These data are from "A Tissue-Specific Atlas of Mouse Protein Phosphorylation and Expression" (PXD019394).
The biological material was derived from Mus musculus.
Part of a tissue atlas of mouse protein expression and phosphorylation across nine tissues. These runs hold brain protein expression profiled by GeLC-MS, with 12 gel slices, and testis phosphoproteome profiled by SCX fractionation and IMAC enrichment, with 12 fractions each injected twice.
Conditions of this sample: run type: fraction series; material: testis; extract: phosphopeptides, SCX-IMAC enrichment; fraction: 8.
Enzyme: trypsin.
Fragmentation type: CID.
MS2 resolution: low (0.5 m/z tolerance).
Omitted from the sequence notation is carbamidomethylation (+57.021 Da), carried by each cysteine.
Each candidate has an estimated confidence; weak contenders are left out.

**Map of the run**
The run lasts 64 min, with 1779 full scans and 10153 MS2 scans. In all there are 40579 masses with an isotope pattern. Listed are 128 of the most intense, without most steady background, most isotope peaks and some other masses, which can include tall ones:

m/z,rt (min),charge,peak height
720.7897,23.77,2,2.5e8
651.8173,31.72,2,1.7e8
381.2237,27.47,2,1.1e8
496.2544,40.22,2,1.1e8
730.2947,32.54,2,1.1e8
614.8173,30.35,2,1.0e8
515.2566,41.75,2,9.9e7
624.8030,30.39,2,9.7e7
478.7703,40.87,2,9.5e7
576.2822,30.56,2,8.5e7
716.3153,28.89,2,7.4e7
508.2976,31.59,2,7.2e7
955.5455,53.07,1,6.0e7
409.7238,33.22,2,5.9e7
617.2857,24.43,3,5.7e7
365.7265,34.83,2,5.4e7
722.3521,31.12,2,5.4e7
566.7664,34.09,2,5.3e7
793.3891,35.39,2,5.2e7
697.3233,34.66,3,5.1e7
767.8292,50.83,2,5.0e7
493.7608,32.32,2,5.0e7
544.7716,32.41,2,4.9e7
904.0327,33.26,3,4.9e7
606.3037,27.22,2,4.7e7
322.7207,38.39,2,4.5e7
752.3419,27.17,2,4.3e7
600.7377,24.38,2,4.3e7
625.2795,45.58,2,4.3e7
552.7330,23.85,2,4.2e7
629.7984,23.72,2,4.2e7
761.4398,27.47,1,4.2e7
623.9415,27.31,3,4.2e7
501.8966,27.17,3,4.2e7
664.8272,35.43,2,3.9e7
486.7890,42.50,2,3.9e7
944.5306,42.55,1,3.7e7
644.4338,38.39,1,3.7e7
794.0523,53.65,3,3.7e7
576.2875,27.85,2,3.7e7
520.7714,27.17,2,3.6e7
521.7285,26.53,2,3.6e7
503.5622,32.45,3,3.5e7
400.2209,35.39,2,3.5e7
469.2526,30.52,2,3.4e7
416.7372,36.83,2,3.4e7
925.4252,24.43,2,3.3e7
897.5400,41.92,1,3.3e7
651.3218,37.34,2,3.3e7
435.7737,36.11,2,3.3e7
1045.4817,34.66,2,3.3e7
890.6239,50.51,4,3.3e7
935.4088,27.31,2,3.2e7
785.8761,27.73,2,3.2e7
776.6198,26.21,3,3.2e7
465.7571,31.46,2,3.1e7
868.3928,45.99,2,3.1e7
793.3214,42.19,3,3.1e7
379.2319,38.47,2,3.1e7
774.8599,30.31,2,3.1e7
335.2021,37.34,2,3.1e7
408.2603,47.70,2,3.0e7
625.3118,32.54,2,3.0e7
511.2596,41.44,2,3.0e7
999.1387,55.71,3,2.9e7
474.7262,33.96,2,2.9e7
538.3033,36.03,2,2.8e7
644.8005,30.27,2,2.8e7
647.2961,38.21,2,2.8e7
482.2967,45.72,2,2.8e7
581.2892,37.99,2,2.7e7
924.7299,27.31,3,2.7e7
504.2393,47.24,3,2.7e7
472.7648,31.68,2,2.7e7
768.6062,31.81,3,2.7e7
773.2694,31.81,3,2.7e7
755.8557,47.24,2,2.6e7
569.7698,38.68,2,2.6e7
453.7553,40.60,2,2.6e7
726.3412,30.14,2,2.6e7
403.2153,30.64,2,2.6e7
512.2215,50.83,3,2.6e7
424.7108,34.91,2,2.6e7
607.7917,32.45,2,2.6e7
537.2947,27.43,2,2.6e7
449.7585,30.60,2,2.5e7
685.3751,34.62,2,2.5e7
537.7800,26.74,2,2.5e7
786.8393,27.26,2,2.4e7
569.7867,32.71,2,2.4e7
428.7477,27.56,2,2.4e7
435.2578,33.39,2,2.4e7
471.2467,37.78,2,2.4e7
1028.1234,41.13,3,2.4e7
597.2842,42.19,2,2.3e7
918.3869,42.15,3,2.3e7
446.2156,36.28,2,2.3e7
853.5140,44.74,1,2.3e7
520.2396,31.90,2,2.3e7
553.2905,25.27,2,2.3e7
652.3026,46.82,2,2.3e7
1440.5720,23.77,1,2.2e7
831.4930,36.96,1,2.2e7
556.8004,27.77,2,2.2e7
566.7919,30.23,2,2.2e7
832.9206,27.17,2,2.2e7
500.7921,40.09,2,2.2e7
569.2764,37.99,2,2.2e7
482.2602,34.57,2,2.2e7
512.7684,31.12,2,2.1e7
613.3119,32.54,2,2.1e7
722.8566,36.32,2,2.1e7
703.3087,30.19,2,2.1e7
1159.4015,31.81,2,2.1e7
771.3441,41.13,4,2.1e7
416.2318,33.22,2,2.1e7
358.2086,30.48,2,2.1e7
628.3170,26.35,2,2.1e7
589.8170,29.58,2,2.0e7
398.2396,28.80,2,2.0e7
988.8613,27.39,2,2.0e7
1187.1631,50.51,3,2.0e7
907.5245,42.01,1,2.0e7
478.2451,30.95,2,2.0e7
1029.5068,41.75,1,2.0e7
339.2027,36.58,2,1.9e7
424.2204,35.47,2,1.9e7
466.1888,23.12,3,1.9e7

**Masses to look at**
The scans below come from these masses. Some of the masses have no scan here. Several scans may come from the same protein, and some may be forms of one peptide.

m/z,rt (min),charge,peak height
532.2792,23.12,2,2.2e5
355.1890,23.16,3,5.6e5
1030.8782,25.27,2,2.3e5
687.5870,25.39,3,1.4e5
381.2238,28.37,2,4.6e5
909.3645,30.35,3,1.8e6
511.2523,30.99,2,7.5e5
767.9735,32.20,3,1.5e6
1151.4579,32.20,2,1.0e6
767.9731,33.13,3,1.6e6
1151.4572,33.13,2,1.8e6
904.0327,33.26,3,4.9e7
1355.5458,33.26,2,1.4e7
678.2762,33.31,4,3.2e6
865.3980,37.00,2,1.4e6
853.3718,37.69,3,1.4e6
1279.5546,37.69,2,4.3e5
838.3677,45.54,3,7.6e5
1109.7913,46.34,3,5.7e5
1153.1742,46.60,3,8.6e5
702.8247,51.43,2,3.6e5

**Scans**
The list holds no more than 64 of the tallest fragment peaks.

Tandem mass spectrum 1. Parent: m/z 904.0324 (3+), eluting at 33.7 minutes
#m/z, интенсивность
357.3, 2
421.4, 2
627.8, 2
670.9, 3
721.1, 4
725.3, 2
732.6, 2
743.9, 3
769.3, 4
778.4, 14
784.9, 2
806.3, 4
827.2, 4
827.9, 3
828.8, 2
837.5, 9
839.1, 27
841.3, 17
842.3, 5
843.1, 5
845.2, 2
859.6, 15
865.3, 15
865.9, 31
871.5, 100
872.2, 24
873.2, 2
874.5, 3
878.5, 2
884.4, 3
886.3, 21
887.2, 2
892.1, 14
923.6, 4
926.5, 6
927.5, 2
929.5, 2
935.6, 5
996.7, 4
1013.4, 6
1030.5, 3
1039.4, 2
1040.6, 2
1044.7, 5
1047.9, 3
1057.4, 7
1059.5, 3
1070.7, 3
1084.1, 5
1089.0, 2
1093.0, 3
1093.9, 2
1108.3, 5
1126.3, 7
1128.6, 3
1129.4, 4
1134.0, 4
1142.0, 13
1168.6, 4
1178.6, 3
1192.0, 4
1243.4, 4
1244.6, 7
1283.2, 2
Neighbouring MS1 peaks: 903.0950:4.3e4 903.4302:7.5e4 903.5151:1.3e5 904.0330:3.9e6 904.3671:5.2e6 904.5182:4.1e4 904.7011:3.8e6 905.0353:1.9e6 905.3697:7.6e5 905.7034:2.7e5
Candidates: {"LS[Phospho]KSGS[Phospho]EDEMKDADESPGSGDAPLK": "50%", "LSKS[Phospho]GS[Phospho]EDEMKDADESPGSGDAPLK": "25%", "LS[Phospho]KS[Phospho]GSEDEMKDADESPGSGDAPLK": "20%"}
Same sequence; the site is what is uncertain.
Source protein: Calmegin (Clgn, P52194)
Marked peaks (first sequence): 357.3 [y3+], 627.8 [b11-H3PO4++], 721.1 [b13-H3PO4++], 743.9 [y15++], 778.4 [b14-H3PO4++], 841.3 [y9+], 842.3 [y9+ iso1], 843.1 [b15-H3PO4++], 865.3 [y17-H2O++ or y17-NH3++], 871.5 [precursor-H3PO4+++], 886.3 [b16-H3PO4++], 892.1 [b15++], 1030.5 [y20-H3PO4++], 1057.4 [y11+], 1093.0 [b21-H3PO4++], 1126.3 [b10-H3PO4+], 1128.6 [b22-H3PO4++], 1142.0 [b21++]

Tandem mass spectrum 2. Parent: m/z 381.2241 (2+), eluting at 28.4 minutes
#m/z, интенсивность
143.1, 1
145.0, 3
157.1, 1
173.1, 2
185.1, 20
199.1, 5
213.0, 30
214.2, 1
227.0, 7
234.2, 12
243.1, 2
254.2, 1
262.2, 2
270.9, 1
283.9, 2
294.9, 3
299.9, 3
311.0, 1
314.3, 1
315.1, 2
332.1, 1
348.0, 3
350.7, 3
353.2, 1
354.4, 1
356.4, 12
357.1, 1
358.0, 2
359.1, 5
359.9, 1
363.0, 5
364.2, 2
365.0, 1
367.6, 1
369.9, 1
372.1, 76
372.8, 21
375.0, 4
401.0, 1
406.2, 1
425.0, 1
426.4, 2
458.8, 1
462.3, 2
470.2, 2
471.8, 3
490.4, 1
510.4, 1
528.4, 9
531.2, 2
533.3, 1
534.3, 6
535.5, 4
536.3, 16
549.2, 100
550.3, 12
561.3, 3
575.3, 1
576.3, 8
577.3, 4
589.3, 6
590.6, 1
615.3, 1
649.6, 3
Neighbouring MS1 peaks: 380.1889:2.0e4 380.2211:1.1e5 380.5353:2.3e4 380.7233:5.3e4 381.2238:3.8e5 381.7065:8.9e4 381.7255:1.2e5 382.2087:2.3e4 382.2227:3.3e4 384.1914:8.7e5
Candidates: {"LVSIDSK": "30%"}
Source protein: Filamin-A (Flna, Q8BTM8) (or a close relative), if the peptide is right
Marked peaks: 185.1 [a2+], 213.0 [b2+], 234.2 [y2+], 299.9 [b3+], 372.1 [precursor-H2O++], 462.3 [y4+], 528.4 [b5+], 549.2 [y5+], 550.3 [y5+ iso1]

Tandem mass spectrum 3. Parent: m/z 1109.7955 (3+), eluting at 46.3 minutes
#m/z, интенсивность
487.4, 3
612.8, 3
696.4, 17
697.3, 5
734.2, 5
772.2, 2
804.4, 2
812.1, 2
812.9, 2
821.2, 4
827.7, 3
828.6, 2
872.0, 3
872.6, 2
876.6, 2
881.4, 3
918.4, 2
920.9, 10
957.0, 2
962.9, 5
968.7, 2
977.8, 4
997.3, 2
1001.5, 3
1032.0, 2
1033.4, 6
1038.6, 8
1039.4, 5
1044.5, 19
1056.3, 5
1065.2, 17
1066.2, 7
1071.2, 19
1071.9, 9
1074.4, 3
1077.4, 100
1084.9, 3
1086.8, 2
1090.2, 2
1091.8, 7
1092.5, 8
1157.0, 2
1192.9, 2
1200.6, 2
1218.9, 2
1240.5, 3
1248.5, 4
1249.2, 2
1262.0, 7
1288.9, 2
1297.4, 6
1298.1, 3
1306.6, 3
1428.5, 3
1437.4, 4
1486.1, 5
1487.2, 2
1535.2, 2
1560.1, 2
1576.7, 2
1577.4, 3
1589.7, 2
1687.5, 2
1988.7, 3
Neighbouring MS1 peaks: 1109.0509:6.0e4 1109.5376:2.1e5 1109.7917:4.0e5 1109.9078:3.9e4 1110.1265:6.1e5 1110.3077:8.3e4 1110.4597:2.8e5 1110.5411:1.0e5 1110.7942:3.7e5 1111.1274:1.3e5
Candidates: {"DIKFDDS[Phospho]DTEQIAEEGDDNLANSAS[Phospho]PSKR": "50%", "DIKFDDSDT[Phospho]EQIAEEGDDNLANSAS[Phospho]PSKR": "20%", "DIKFDDS[Phospho]DTEQIAEEGDDNLANS[Phospho]ASPSKR": "10%"}
Same sequence; the site is what is uncertain.
Source protein: 1-phosphatidylinositol 3-phosphate 5-kinase (Pikfyve, Q9Z1T6), if the peptide is right
Marked peaks (first sequence): 487.4 [y4+], 612.8 [y11++], 734.2 [b6+], 821.2 [y15++], 872.0 [y17-H3PO4++], 918.4 [b8-H3PO4+], 920.9 [y17++], 977.8 [y18++], 997.3 [y9+], 1071.9 [y28+++], 1077.4 [precursor-H3PO4+++], 1092.5 [y10-H2O+], 1248.5 [y23-H3PO4++], 1297.4 [y23++], 1437.4 [y26-H3PO4++], 1486.1 [y26++], 1577.4 [b28++], 1589.7 [b14-H3PO4+], 1988.7 [b17+]

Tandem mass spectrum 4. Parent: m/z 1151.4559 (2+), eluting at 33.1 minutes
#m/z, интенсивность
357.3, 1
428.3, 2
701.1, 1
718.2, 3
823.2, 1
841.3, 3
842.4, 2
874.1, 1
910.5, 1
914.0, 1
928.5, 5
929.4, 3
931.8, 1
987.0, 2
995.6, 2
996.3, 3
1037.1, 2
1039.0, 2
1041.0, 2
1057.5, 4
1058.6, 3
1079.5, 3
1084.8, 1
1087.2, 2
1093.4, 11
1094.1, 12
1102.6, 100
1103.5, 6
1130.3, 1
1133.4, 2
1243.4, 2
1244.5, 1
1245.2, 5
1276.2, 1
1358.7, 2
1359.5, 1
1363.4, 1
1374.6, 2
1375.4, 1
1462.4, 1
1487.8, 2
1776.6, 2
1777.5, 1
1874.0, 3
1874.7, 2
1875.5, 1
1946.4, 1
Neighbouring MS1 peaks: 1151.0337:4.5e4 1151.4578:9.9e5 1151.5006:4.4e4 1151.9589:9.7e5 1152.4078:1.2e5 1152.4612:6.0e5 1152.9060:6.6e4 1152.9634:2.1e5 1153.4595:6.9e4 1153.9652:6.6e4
Candidates: {"SGS[Phospho]EDEMKDADESPGSGDAPLK": "80%", "S[Phospho]GSEDEMKDADESPGSGDAPLK": "20%"}
Same sequence; the site is what is uncertain.
Source protein: Calmegin (Clgn, P52194)
Marked peaks (first sequence): 357.3 [y3+], 428.3 [y4+], 718.2 [b7-H3PO4+], 841.3 [y9+], 842.4 [y9+ iso1], 928.5 [y10+], 929.4 [y10+ iso1], 987.0 [y19-H2O++], 996.3 [y19++], 1057.5 [y11+], 1058.6 [y11+ iso1], 1079.5 [y20++], 1102.6 [precursor-H3PO4++], 1776.6 [b18-H3PO4+], 1777.5 [b18-H3PO4+ iso1], 1874.7 [b18+], 1875.5 [b18+ iso1]

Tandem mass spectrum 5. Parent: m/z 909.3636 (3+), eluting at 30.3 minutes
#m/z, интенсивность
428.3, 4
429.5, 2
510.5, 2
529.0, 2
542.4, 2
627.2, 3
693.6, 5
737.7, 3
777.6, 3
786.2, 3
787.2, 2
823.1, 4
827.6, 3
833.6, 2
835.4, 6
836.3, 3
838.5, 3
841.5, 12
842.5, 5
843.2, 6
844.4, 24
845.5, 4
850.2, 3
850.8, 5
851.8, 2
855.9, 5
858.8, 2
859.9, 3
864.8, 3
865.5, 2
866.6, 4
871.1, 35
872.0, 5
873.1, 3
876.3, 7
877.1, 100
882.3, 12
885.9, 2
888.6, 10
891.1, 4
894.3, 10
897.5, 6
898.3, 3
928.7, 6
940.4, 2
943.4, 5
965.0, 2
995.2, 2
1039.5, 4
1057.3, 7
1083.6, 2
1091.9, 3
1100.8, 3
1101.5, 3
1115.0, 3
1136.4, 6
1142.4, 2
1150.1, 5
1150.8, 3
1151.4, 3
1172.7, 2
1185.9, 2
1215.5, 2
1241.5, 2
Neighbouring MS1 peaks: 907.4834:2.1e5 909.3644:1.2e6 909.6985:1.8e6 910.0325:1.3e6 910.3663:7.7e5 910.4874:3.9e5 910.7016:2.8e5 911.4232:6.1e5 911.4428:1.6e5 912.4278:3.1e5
Candidates: {"LSKS[Phospho]GS[Phospho]EDEM[Oxidation]KDADESPGSGDAPLK": "40%", "LS[Phospho]KS[Phospho]GSEDEM[Oxidation]KDADESPGSGDAPLK": "30%", "LS[Phospho]KSGS[Phospho]EDEM[Oxidation]KDADESPGSGDAPLK": "25%"}
Same sequence; the site is what is uncertain.
Source protein: Calmegin (Clgn, P52194)
Marked peaks (first sequence): 428.3 [y4+], 786.2 [b14-H3PO4++], 841.5 [y9+], 842.5 [y9+ iso1], 850.8 [b15-H3PO4++], 877.1 [precursor-H3PO4+++], 882.3 [y17++], 894.3 [b16-H3PO4++], 1039.5 [y11-H2O+], 1136.4 [b22-H3PO4++], 1142.4 [b10-H3PO4+], 1172.7 [y12+], 1241.5 [b24-H3PO4++]

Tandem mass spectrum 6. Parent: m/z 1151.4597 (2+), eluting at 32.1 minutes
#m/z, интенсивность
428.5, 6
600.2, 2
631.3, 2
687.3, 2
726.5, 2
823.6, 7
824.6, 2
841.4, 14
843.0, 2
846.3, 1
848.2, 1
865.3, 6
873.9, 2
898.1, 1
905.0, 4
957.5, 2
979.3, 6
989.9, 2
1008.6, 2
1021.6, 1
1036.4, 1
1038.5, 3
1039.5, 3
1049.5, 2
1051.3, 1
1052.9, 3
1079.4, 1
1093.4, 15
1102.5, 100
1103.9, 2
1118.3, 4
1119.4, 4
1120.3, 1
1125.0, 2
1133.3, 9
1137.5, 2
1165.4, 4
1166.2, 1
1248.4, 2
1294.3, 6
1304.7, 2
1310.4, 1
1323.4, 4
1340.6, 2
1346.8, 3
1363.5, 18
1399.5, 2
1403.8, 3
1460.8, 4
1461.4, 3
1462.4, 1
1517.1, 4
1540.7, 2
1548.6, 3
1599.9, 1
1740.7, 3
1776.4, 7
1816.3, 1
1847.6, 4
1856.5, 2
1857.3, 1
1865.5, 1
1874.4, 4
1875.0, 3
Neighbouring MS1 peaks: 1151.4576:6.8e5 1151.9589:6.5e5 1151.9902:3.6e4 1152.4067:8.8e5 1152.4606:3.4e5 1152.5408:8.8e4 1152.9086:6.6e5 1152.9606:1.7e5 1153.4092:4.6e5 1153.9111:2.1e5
Candidates: {"SGSEDEMKDADES[Phospho]PGSGDAPLK": "99%"}
Source protein: Calmegin (Clgn, P52194)
Marked peaks: 687.3 [y7+], 841.4 [y9+], 846.3 [b8-H2O+], 979.3 [b9+], 1039.5 [y11-H3PO4+], 1102.5 [precursor-H3PO4++], 1165.4 [b11+], 1166.2 [b11+ iso1], 1294.3 [b12+], 1323.4 [y13+], 1340.6 [y14-H3PO4+], 1363.5 [b13-H3PO4+], 1461.4 [b13+], 1462.4 [b13+ iso1], 1548.6 [y15-H2O+], 1847.6 [b19-H3PO4+], 1856.5 [b18-H2O+], 1857.3 [b18-H2O+ iso1]

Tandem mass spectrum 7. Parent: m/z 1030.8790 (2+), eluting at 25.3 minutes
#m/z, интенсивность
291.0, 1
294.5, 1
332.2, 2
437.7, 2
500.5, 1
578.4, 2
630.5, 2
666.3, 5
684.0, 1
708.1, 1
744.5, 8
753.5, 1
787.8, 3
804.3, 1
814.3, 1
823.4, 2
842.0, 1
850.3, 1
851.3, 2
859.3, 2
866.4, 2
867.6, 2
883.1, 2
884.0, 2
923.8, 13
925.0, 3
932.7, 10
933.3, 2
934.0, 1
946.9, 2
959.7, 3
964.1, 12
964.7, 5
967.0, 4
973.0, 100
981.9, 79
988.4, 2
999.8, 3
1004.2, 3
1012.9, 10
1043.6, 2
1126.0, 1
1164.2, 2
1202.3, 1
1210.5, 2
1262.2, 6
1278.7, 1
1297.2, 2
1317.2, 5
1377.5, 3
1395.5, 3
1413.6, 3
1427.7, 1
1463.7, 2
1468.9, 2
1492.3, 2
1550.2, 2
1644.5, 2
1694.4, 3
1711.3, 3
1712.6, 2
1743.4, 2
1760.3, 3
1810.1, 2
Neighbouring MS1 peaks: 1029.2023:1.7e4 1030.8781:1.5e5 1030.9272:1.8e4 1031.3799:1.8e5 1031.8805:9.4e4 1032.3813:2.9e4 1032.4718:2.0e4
Candidates: {"HIVSNDSS[Phospho]DS[Phospho]DDEAQGPK": "75%", "HIVSNDS[Phospho]S[Phospho]DSDDEAQGPK": "15%"}
Same sequence; the site is what is uncertain.
Source protein: Cytosolic phospholipase A2 (Pla2g4a, P47713)
Marked peaks (first sequence): 666.3 [b6+], 744.5 [y7+], 859.3 [y8+], 981.9 [precursor-H3PO4++], 1317.2 [b11+], 1377.5 [y12-H2O+], 1395.5 [y12+], 1492.3 [y13-H2O+], 1694.4 [y15-NH3+], 1711.3 [y15+], 1712.6 [y16-H3PO4+], 1760.3 [b15+]

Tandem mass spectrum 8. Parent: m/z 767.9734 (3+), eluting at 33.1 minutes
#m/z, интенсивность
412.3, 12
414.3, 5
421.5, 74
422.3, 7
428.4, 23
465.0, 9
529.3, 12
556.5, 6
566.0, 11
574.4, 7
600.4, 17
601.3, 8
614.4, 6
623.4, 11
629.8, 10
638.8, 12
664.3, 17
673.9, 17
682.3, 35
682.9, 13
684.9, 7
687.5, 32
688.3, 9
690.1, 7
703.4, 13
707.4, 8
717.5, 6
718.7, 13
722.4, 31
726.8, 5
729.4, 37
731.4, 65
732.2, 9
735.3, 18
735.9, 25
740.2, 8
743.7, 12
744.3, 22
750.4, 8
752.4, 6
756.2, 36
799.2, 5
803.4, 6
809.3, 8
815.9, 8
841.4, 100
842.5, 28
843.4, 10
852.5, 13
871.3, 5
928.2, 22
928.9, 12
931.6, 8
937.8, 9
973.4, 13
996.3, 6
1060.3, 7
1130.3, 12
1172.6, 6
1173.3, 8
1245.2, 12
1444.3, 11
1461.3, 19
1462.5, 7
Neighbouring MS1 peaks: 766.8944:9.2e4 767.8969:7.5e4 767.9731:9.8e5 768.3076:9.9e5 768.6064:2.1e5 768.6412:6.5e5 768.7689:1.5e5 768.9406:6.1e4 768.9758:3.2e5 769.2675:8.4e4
Candidates: {"SGS[Phospho]EDEMKDADESPGSGDAPLK": "50%", "S[Phospho]GSEDEMKDADESPGSGDAPLK": "45%"}
Same sequence; the site is what is uncertain.
Source protein: Calmegin (Clgn, P52194)
Marked peaks (first sequence): 421.5 [y9++], 428.4 [y4+], 465.0 [y10++], 529.3 [y11++], 566.0 [b10++], 574.4 [b11-H3PO4++], 600.4 [y6+], 601.3 [y6+ iso1], 623.4 [b11++], 638.8 [b12-H3PO4++], 664.3 [y19+++], 682.3 [b13-H3PO4++], 687.5 [y7+ or b12++], 722.4 [b13-H2O++], 731.4 [b13++], 743.7 [y15++], 744.3 [y8+], 809.3 [y16++], 841.4 [y9+], 842.5 [y9+ iso1], 871.3 [b17-H2O++], 928.2 [y10+], 928.9 [b18-H2O++], 931.6 [y18++], 937.8 [b18++], 973.4 [b19++], 1130.3 [b10+], 1172.6 [y12+], 1245.2 [b11+], 1461.3 [b13+], 1462.5 [b13+ iso1]

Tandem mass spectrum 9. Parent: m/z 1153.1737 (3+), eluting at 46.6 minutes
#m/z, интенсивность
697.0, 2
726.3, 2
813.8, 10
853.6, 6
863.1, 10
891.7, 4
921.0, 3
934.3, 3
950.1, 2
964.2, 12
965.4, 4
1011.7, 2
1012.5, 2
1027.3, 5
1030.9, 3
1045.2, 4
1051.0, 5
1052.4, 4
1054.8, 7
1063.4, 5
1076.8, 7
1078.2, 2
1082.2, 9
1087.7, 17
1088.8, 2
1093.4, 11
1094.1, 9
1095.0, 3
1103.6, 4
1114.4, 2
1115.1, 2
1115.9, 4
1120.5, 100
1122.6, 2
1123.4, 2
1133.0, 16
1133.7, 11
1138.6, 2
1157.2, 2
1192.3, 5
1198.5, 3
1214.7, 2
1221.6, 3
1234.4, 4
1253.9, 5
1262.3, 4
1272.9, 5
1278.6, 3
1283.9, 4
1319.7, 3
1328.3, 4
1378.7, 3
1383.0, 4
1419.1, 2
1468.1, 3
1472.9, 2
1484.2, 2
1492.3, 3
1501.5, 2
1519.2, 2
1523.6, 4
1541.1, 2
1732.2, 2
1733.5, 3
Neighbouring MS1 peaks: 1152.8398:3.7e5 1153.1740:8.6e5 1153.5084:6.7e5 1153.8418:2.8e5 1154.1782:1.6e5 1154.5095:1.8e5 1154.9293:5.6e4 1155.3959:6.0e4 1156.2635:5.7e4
Candidates: {"LNS[Phospho]QES[Phospho]DEEPQISDVPHISKGDMAAQITTR via the M+1 peak": "90%"}
Source protein: Microtubule-actin cross-linking factor 1, isoforms 1/2/3/4 (Macf1, Q9QXZ0)
Marked peaks: 813.8 [y15++], 863.1 [y16++], 891.7 [y8+], 934.3 [b7+], 964.2 [y18++], 1120.5 [precursor-H3PO4+++], 1133.0 [y21++], 1133.7 [b19++], 1192.3 [b9+], 1234.4 [b22-H3PO4++], 1262.3 [y23++], 1278.6 [y12+], 1484.2 [b26++]

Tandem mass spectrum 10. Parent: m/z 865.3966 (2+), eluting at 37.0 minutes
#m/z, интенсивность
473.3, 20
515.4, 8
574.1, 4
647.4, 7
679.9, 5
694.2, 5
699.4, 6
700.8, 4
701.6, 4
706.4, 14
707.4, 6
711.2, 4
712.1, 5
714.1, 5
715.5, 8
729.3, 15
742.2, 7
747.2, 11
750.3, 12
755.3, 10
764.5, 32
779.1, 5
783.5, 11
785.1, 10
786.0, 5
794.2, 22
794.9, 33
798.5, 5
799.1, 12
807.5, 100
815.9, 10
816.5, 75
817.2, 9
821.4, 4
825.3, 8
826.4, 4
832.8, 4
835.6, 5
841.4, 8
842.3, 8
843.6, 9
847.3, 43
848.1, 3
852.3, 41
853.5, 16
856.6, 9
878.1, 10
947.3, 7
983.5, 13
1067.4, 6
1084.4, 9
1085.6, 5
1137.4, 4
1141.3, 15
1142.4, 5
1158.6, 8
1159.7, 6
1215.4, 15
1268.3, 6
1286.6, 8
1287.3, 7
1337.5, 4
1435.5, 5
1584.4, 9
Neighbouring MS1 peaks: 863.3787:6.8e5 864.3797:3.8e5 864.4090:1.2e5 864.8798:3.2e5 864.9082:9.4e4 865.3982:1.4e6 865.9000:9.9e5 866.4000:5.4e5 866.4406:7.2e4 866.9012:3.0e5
Candidates: {"SDLQAMTMPTT[Phospho]PTKK": "55%", "SDLQAMTMPT[Phospho]TPTKK": "40%"}
Same sequence; the site is what is uncertain.
Source protein: Melanoma-associated antigen D1 (Maged2, Q9ER67)
Marked peaks (first sequence): 473.3 [y4+], 515.4 [b5+], 715.5 [y13-H3PO4++], 729.3 [b7-H2O+], 747.2 [b7+], 755.3 [y6+], 764.5 [y13++], 816.5 [precursor-H3PO4++], 852.3 [y7+], 853.5 [y7+ iso1], 856.6 [precursor-H2O++], 878.1 [b8+], 947.3 [a9+], 983.5 [y8+], 1067.4 [y9-NH3+], 1084.4 [y9+], 1215.4 [y10+], 1286.6 [y11+], 1337.5 [b12-NH3+]

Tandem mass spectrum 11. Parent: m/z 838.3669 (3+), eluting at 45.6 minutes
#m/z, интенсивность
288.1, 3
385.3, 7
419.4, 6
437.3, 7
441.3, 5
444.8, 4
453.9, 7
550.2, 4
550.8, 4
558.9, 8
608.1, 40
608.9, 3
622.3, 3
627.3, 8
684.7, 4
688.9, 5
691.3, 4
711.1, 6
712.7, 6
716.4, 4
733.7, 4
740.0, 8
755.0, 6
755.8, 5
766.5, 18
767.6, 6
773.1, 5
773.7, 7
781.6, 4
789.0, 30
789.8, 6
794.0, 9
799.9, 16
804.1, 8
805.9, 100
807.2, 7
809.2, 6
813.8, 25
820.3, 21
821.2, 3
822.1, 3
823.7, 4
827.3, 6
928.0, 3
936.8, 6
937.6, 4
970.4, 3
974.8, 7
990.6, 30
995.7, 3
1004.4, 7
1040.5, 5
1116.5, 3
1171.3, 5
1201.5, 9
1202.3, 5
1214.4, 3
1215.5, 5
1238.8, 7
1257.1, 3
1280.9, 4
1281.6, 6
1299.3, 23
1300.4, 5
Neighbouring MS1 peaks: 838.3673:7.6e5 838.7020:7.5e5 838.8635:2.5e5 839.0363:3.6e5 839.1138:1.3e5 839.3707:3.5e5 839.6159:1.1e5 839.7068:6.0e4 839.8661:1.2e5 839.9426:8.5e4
Candidates: {"TDS[Phospho]GSLRQDMQPLS[Phospho]PISVHER": "40%", "T[Phospho]DSGSLRQDMQPLS[Phospho]PISVHER": "40%", "TDSGS[Phospho]LRQDMQPLS[Phospho]PISVHER": "15%"}
Same sequence; the site is what is uncertain.
Source protein: Retinoblastoma-like protein 1 (Rbl1, Q64701)
Marked peaks (first sequence): 558.9 [y10-H3PO4++], 608.1 [y10++], 627.3 [y5+], 766.5 [y19+++], 789.8 [b14-H3PO4++], 805.9 [precursor-H3PO4+++], 820.3 [y7-NH3+], 821.2 [y7-NH3+ iso1], 827.3 [b8-H3PO4+], 1004.4 [y8+], 1040.5 [b9+], 1116.5 [y10-H3PO4+], 1171.3 [b10+], 1201.5 [b11-H3PO4+], 1214.4 [y10+], 1299.3 [b11+], 1300.4 [b11+ iso1]

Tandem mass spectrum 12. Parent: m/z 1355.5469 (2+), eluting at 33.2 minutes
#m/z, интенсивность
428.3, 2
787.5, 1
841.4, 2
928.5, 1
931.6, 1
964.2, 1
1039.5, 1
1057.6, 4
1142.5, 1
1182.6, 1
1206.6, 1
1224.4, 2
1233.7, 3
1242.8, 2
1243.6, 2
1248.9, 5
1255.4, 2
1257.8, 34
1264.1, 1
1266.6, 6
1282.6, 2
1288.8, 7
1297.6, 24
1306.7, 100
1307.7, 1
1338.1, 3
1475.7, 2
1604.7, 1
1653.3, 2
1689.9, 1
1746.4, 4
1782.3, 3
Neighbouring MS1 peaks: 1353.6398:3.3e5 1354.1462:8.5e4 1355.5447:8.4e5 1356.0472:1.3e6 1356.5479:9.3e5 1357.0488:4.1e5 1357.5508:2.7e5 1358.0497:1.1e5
Candidates: {"LSKS[Phospho]GS[Phospho]EDEMKDADESPGSGDAPLK": "85%"}
Source protein: Calmegin (Clgn, P52194)
Marked peaks: 428.3 [y4+], 841.4 [y9+], 928.5 [y10+], 1057.6 [y11+], 1224.4 [b10+], 1233.7 [b24-H3PO4++], 1306.7 [precursor-H3PO4++]

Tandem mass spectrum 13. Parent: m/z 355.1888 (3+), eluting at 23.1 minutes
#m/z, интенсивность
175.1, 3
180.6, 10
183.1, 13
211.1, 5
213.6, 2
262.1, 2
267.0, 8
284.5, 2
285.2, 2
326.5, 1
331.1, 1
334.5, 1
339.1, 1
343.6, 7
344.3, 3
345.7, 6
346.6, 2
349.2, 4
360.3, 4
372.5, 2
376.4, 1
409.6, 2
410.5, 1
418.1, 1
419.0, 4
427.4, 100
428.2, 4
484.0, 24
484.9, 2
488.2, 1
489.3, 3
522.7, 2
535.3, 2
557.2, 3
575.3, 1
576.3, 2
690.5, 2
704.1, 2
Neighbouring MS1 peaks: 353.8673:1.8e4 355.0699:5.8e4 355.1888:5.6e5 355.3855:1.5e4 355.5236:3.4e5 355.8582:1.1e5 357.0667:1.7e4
Candidates: {"PIYNSEGKR": "99%"}
Source protein: Splicing factor 1 (Sf1, Q64213)
Marked peaks: 175.1 [y1+], 180.6 [y3++], 183.1 [a2+], 211.1 [b2+], 345.7 [y6++], 360.3 [y3+], 427.4 [y7++], 484.0 [y8++], 489.3 [y4+], 575.3 [b5+], 576.3 [y5+]

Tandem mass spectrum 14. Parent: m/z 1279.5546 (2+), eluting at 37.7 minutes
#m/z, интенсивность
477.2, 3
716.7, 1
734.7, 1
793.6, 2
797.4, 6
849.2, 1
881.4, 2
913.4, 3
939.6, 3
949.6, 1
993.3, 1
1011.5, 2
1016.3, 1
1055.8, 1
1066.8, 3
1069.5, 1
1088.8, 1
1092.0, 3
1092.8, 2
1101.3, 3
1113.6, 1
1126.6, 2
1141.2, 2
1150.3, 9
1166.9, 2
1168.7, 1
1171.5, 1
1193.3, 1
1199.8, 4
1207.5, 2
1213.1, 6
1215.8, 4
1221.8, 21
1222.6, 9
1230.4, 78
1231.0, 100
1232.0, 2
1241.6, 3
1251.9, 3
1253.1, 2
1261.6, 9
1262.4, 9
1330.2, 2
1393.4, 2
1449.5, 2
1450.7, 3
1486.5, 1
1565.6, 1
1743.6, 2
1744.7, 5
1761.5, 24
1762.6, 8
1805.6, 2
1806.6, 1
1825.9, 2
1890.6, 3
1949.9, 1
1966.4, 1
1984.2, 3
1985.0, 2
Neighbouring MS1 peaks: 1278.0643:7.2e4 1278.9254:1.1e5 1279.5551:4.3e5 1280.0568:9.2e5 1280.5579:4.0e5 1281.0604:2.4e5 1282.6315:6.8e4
Candidates: {"KMS[Phospho]LQEPSQGGPASSSNSLDMNGR": "90%"}
Source protein: Calcium/calmodulin-dependent protein kinase kinase 2 (Camkk2, Q8C078)
Marked peaks: 477.2 [y4+], 797.4 [b6+], 881.4 [y18++], 993.3 [y9+], 1011.5 [b9-H3PO4+], 1150.3 [y11-NH3+ or y22++], 1231.0 [precursor-H3PO4++], 1449.5 [y15+], 1450.7 [a14+], 1565.6 [b15+], 1744.7 [y18-NH3+], 1761.5 [y18+], 1762.6 [y18+ iso1], 1890.6 [y19+]

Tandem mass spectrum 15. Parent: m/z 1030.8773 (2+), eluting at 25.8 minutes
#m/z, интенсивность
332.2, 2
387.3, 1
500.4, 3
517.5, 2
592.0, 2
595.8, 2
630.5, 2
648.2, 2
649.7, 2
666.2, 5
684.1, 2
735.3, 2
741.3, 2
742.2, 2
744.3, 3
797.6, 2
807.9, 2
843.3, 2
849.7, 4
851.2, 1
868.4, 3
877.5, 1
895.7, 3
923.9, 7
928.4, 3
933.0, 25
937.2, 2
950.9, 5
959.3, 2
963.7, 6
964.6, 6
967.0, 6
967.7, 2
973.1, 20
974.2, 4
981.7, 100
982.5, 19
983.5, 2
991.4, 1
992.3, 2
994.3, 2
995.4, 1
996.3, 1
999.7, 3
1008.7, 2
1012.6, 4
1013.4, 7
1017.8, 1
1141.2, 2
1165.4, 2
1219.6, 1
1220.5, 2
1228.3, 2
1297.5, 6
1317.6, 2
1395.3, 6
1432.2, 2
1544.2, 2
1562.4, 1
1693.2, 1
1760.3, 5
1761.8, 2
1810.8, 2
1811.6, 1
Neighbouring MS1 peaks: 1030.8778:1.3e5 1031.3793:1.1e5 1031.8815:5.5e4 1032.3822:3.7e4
Candidates: {"HIVSNDS[Phospho]SDS[Phospho]DDEAQGPK": "70%", "HIVSNDSS[Phospho]DS[Phospho]DDEAQGPK": "20%", "HIVSNDS[Phospho]S[Phospho]DSDDEAQGPK": "5%"}
Same sequence; the site is what is uncertain.
Source protein: Cytosolic phospholipase A2 (Pla2g4a, P47713)
Marked peaks (first sequence): 500.4 [y5+], 648.2 [b6-H2O+], 666.2 [b6+], 735.3 [b7-H3PO4+], 744.3 [y7+], 928.4 [y9-H3PO4+], 937.2 [b9-H3PO4+], 981.7 [precursor-H3PO4++], 1141.2 [y10+], 1297.5 [y12-H3PO4+], 1395.3 [y12+], 1544.2 [b13-NH3+], 1760.3 [b15+]

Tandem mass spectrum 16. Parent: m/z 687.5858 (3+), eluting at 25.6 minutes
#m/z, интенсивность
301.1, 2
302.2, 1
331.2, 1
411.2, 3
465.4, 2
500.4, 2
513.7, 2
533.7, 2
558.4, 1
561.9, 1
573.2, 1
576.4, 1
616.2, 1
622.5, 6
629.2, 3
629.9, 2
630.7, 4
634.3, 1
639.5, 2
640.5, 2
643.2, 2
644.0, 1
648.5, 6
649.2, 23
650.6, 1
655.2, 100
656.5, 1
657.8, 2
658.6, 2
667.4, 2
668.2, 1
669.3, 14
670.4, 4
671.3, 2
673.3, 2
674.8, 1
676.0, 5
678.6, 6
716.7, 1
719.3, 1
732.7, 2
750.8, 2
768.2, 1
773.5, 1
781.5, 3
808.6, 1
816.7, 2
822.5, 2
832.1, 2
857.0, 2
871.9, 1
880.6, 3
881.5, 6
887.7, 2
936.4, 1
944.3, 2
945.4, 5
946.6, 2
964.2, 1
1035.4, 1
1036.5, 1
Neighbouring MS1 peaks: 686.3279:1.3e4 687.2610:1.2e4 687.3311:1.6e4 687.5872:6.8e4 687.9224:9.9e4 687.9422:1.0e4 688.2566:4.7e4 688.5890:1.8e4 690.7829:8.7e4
Candidates: {"HIVS[Phospho]NDSSDS[Phospho]DDEAQGPK": "25%", "HIVSNDS[Phospho]SDS[Phospho]DDEAQGPK": "25%", "HIVSNDSS[Phospho]DS[Phospho]DDEAQGPK": "20%", "HIVSNDS[Phospho]S[Phospho]DSDDEAQGPK": "10%"}
Same sequence; the site is what is uncertain.
Source protein: Cytosolic phospholipase A2 (Pla2g4a, P47713), if the peptide is right
Marked peaks (first sequence): 411.2 [y4-H2O+], 500.4 [y5+], 629.2 [y6+], 648.5 [b6-H3PO4+], 649.2 [y12-H2O++], 655.2 [precursor-H3PO4+++], 781.5 [b13++], 832.1 [b15-H3PO4++]

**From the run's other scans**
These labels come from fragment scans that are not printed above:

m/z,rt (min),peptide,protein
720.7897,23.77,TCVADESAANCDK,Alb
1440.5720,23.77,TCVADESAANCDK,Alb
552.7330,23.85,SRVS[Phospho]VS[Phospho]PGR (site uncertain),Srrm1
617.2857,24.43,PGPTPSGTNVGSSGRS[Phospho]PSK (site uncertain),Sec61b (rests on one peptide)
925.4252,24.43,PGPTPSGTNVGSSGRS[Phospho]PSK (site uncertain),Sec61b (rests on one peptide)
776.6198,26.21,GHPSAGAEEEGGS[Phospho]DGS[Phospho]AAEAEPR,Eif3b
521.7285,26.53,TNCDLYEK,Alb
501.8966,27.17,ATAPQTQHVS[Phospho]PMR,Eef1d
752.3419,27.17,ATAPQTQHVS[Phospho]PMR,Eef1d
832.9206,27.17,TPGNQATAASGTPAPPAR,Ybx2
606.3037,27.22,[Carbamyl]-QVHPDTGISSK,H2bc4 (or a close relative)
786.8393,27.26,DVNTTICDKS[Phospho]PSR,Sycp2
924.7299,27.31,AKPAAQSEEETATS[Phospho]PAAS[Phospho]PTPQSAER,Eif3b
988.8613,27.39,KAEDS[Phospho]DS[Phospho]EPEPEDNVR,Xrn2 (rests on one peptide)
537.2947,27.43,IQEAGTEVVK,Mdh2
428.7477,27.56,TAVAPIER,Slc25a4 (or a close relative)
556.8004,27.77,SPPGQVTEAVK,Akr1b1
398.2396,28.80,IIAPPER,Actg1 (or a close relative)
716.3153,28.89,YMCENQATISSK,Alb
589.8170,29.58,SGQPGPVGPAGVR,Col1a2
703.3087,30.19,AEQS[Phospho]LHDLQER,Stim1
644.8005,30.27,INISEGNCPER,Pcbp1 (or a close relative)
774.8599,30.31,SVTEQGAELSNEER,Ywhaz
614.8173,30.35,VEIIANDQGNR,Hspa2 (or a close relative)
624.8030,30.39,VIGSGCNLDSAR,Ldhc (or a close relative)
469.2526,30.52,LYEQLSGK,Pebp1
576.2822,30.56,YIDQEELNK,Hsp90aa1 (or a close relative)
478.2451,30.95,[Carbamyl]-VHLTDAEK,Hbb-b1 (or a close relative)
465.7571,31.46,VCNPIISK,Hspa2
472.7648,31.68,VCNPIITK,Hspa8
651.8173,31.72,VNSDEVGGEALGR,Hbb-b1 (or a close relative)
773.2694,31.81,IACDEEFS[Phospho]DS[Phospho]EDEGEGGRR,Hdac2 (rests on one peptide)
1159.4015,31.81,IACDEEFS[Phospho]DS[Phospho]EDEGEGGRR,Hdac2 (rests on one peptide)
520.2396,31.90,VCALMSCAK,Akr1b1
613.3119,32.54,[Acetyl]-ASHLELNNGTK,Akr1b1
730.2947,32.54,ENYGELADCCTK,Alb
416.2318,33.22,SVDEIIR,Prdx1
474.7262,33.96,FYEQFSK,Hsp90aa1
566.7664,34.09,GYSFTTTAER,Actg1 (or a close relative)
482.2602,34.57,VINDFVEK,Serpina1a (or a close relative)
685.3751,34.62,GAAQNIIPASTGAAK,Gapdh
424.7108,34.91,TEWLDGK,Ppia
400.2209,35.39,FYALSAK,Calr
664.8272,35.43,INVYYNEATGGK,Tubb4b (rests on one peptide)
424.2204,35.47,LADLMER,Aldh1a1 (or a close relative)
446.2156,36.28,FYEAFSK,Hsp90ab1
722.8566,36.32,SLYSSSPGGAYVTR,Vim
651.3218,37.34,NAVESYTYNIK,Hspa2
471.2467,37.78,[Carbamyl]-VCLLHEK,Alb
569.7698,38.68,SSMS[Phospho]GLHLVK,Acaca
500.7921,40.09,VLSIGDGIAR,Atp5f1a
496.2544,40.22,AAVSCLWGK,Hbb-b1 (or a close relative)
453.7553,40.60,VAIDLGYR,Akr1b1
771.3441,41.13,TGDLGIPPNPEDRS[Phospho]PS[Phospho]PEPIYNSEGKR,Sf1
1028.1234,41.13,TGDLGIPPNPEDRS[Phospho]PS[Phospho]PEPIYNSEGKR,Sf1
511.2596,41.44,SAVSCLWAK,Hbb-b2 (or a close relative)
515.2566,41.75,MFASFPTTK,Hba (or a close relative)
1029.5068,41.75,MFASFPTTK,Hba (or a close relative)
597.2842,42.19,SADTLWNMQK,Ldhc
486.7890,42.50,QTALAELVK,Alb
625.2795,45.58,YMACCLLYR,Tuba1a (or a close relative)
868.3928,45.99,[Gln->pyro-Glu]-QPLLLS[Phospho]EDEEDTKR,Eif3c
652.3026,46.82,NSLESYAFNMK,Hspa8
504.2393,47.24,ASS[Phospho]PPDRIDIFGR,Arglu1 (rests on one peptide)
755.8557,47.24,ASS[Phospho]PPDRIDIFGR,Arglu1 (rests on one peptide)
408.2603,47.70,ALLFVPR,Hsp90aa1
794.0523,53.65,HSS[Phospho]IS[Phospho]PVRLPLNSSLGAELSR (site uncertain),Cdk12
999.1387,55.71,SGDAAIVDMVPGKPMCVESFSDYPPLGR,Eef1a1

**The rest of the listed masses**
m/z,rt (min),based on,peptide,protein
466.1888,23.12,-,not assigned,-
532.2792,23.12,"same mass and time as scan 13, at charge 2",PIYNSEGKR,Sf1
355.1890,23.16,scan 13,PIYNSEGKR,Sf1
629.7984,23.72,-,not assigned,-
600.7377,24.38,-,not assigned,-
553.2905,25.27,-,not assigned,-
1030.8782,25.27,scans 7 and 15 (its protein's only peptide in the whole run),HIVSNDSS[Phospho]DS[Phospho]DDEAQGPK (site uncertain),Pla2g4a (rests on one peptide)
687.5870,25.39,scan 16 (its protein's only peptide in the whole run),HIVS[Phospho]NDSSDS[Phospho]DDEAQGPK (only a guess),"Pla2g4a, if the peptide is right (rests on one peptide)"
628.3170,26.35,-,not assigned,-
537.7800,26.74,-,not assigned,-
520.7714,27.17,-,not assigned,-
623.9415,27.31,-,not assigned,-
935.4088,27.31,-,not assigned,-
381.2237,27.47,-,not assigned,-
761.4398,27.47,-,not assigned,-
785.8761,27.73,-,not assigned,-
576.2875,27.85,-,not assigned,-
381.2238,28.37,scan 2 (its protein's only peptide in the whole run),LVSIDSK (only a guess),"Flna (or a close relative), if the peptide is right (rests on one peptide)"
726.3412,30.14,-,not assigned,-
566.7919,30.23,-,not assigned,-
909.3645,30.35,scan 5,LSKS[Phospho]GS[Phospho]EDEM[Oxidation]KDADESPGSGDAPLK (site uncertain),Clgn
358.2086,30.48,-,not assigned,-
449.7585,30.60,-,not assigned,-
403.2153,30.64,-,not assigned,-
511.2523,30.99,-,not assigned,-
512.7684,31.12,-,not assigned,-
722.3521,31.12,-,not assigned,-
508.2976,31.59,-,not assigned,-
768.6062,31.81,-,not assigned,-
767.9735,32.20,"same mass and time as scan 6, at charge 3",SGSEDEMKDADES[Phospho]PGSGDAPLK,Clgn
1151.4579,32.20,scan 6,SGSEDEMKDADES[Phospho]PGSGDAPLK,Clgn
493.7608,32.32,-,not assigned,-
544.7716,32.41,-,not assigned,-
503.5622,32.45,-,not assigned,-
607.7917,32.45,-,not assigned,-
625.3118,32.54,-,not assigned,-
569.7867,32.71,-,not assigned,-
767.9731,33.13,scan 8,SGS[Phospho]EDEMKDADESPGSGDAPLK (site uncertain),Clgn
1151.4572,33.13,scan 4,SGS[Phospho]EDEMKDADESPGSGDAPLK (site uncertain),Clgn
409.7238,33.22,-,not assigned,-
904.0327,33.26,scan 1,LS[Phospho]KSGS[Phospho]EDEMKDADESPGSGDAPLK (site uncertain),Clgn
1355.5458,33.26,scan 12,LSKS[Phospho]GS[Phospho]EDEMKDADESPGSGDAPLK,Clgn
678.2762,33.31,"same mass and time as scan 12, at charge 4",LSKS[Phospho]GS[Phospho]EDEMKDADESPGSGDAPLK,Clgn
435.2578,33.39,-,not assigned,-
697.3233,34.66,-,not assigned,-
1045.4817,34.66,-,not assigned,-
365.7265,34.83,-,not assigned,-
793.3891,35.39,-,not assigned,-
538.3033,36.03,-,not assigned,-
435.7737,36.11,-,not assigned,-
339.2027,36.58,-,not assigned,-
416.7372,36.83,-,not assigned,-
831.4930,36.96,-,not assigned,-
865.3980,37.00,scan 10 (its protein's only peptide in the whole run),SDLQAMTMPTT[Phospho]PTKK (site uncertain),Maged2 (rests on one peptide)
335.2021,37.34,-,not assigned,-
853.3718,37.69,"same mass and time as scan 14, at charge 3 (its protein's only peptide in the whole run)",KMS[Phospho]LQEPSQGGPASSSNSLDMNGR,Camkk2 (rests on one peptide)
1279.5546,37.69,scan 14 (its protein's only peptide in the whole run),KMS[Phospho]LQEPSQGGPASSSNSLDMNGR,Camkk2 (rests on one peptide)
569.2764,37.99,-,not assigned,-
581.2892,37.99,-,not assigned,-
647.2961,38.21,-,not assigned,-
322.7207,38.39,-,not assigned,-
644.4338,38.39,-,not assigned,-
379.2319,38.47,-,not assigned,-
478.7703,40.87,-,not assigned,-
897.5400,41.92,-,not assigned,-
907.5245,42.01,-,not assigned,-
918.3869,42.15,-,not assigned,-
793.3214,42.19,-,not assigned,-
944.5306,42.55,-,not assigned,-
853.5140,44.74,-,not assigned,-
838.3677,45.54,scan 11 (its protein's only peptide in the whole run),TDS[Phospho]GSLRQDMQPLS[Phospho]PISVHER (site uncertain),Rbl1 (rests on one peptide)
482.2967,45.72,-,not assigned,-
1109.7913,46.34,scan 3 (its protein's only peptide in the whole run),DIKFDDS[Phospho]DTEQIAEEGDDNLANSAS[Phospho]PSKR (only a guess),"Pikfyve, if the peptide is right (rests on one peptide)"
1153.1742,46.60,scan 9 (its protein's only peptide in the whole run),LNS[Phospho]QES[Phospho]DEEPQISDVPHISKGDMAAQITTR via the M+1 peak,Macf1 (rests on one peptide)
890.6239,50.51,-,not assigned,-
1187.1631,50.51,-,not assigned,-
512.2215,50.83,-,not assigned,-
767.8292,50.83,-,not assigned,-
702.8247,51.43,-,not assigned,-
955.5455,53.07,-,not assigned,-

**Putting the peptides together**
- Scans 1, 4, 5, 6, 8 and 12: 2 peptides of Calmegin (Clgn, P52194). These scans cover residues 577-601 of its 611 residues.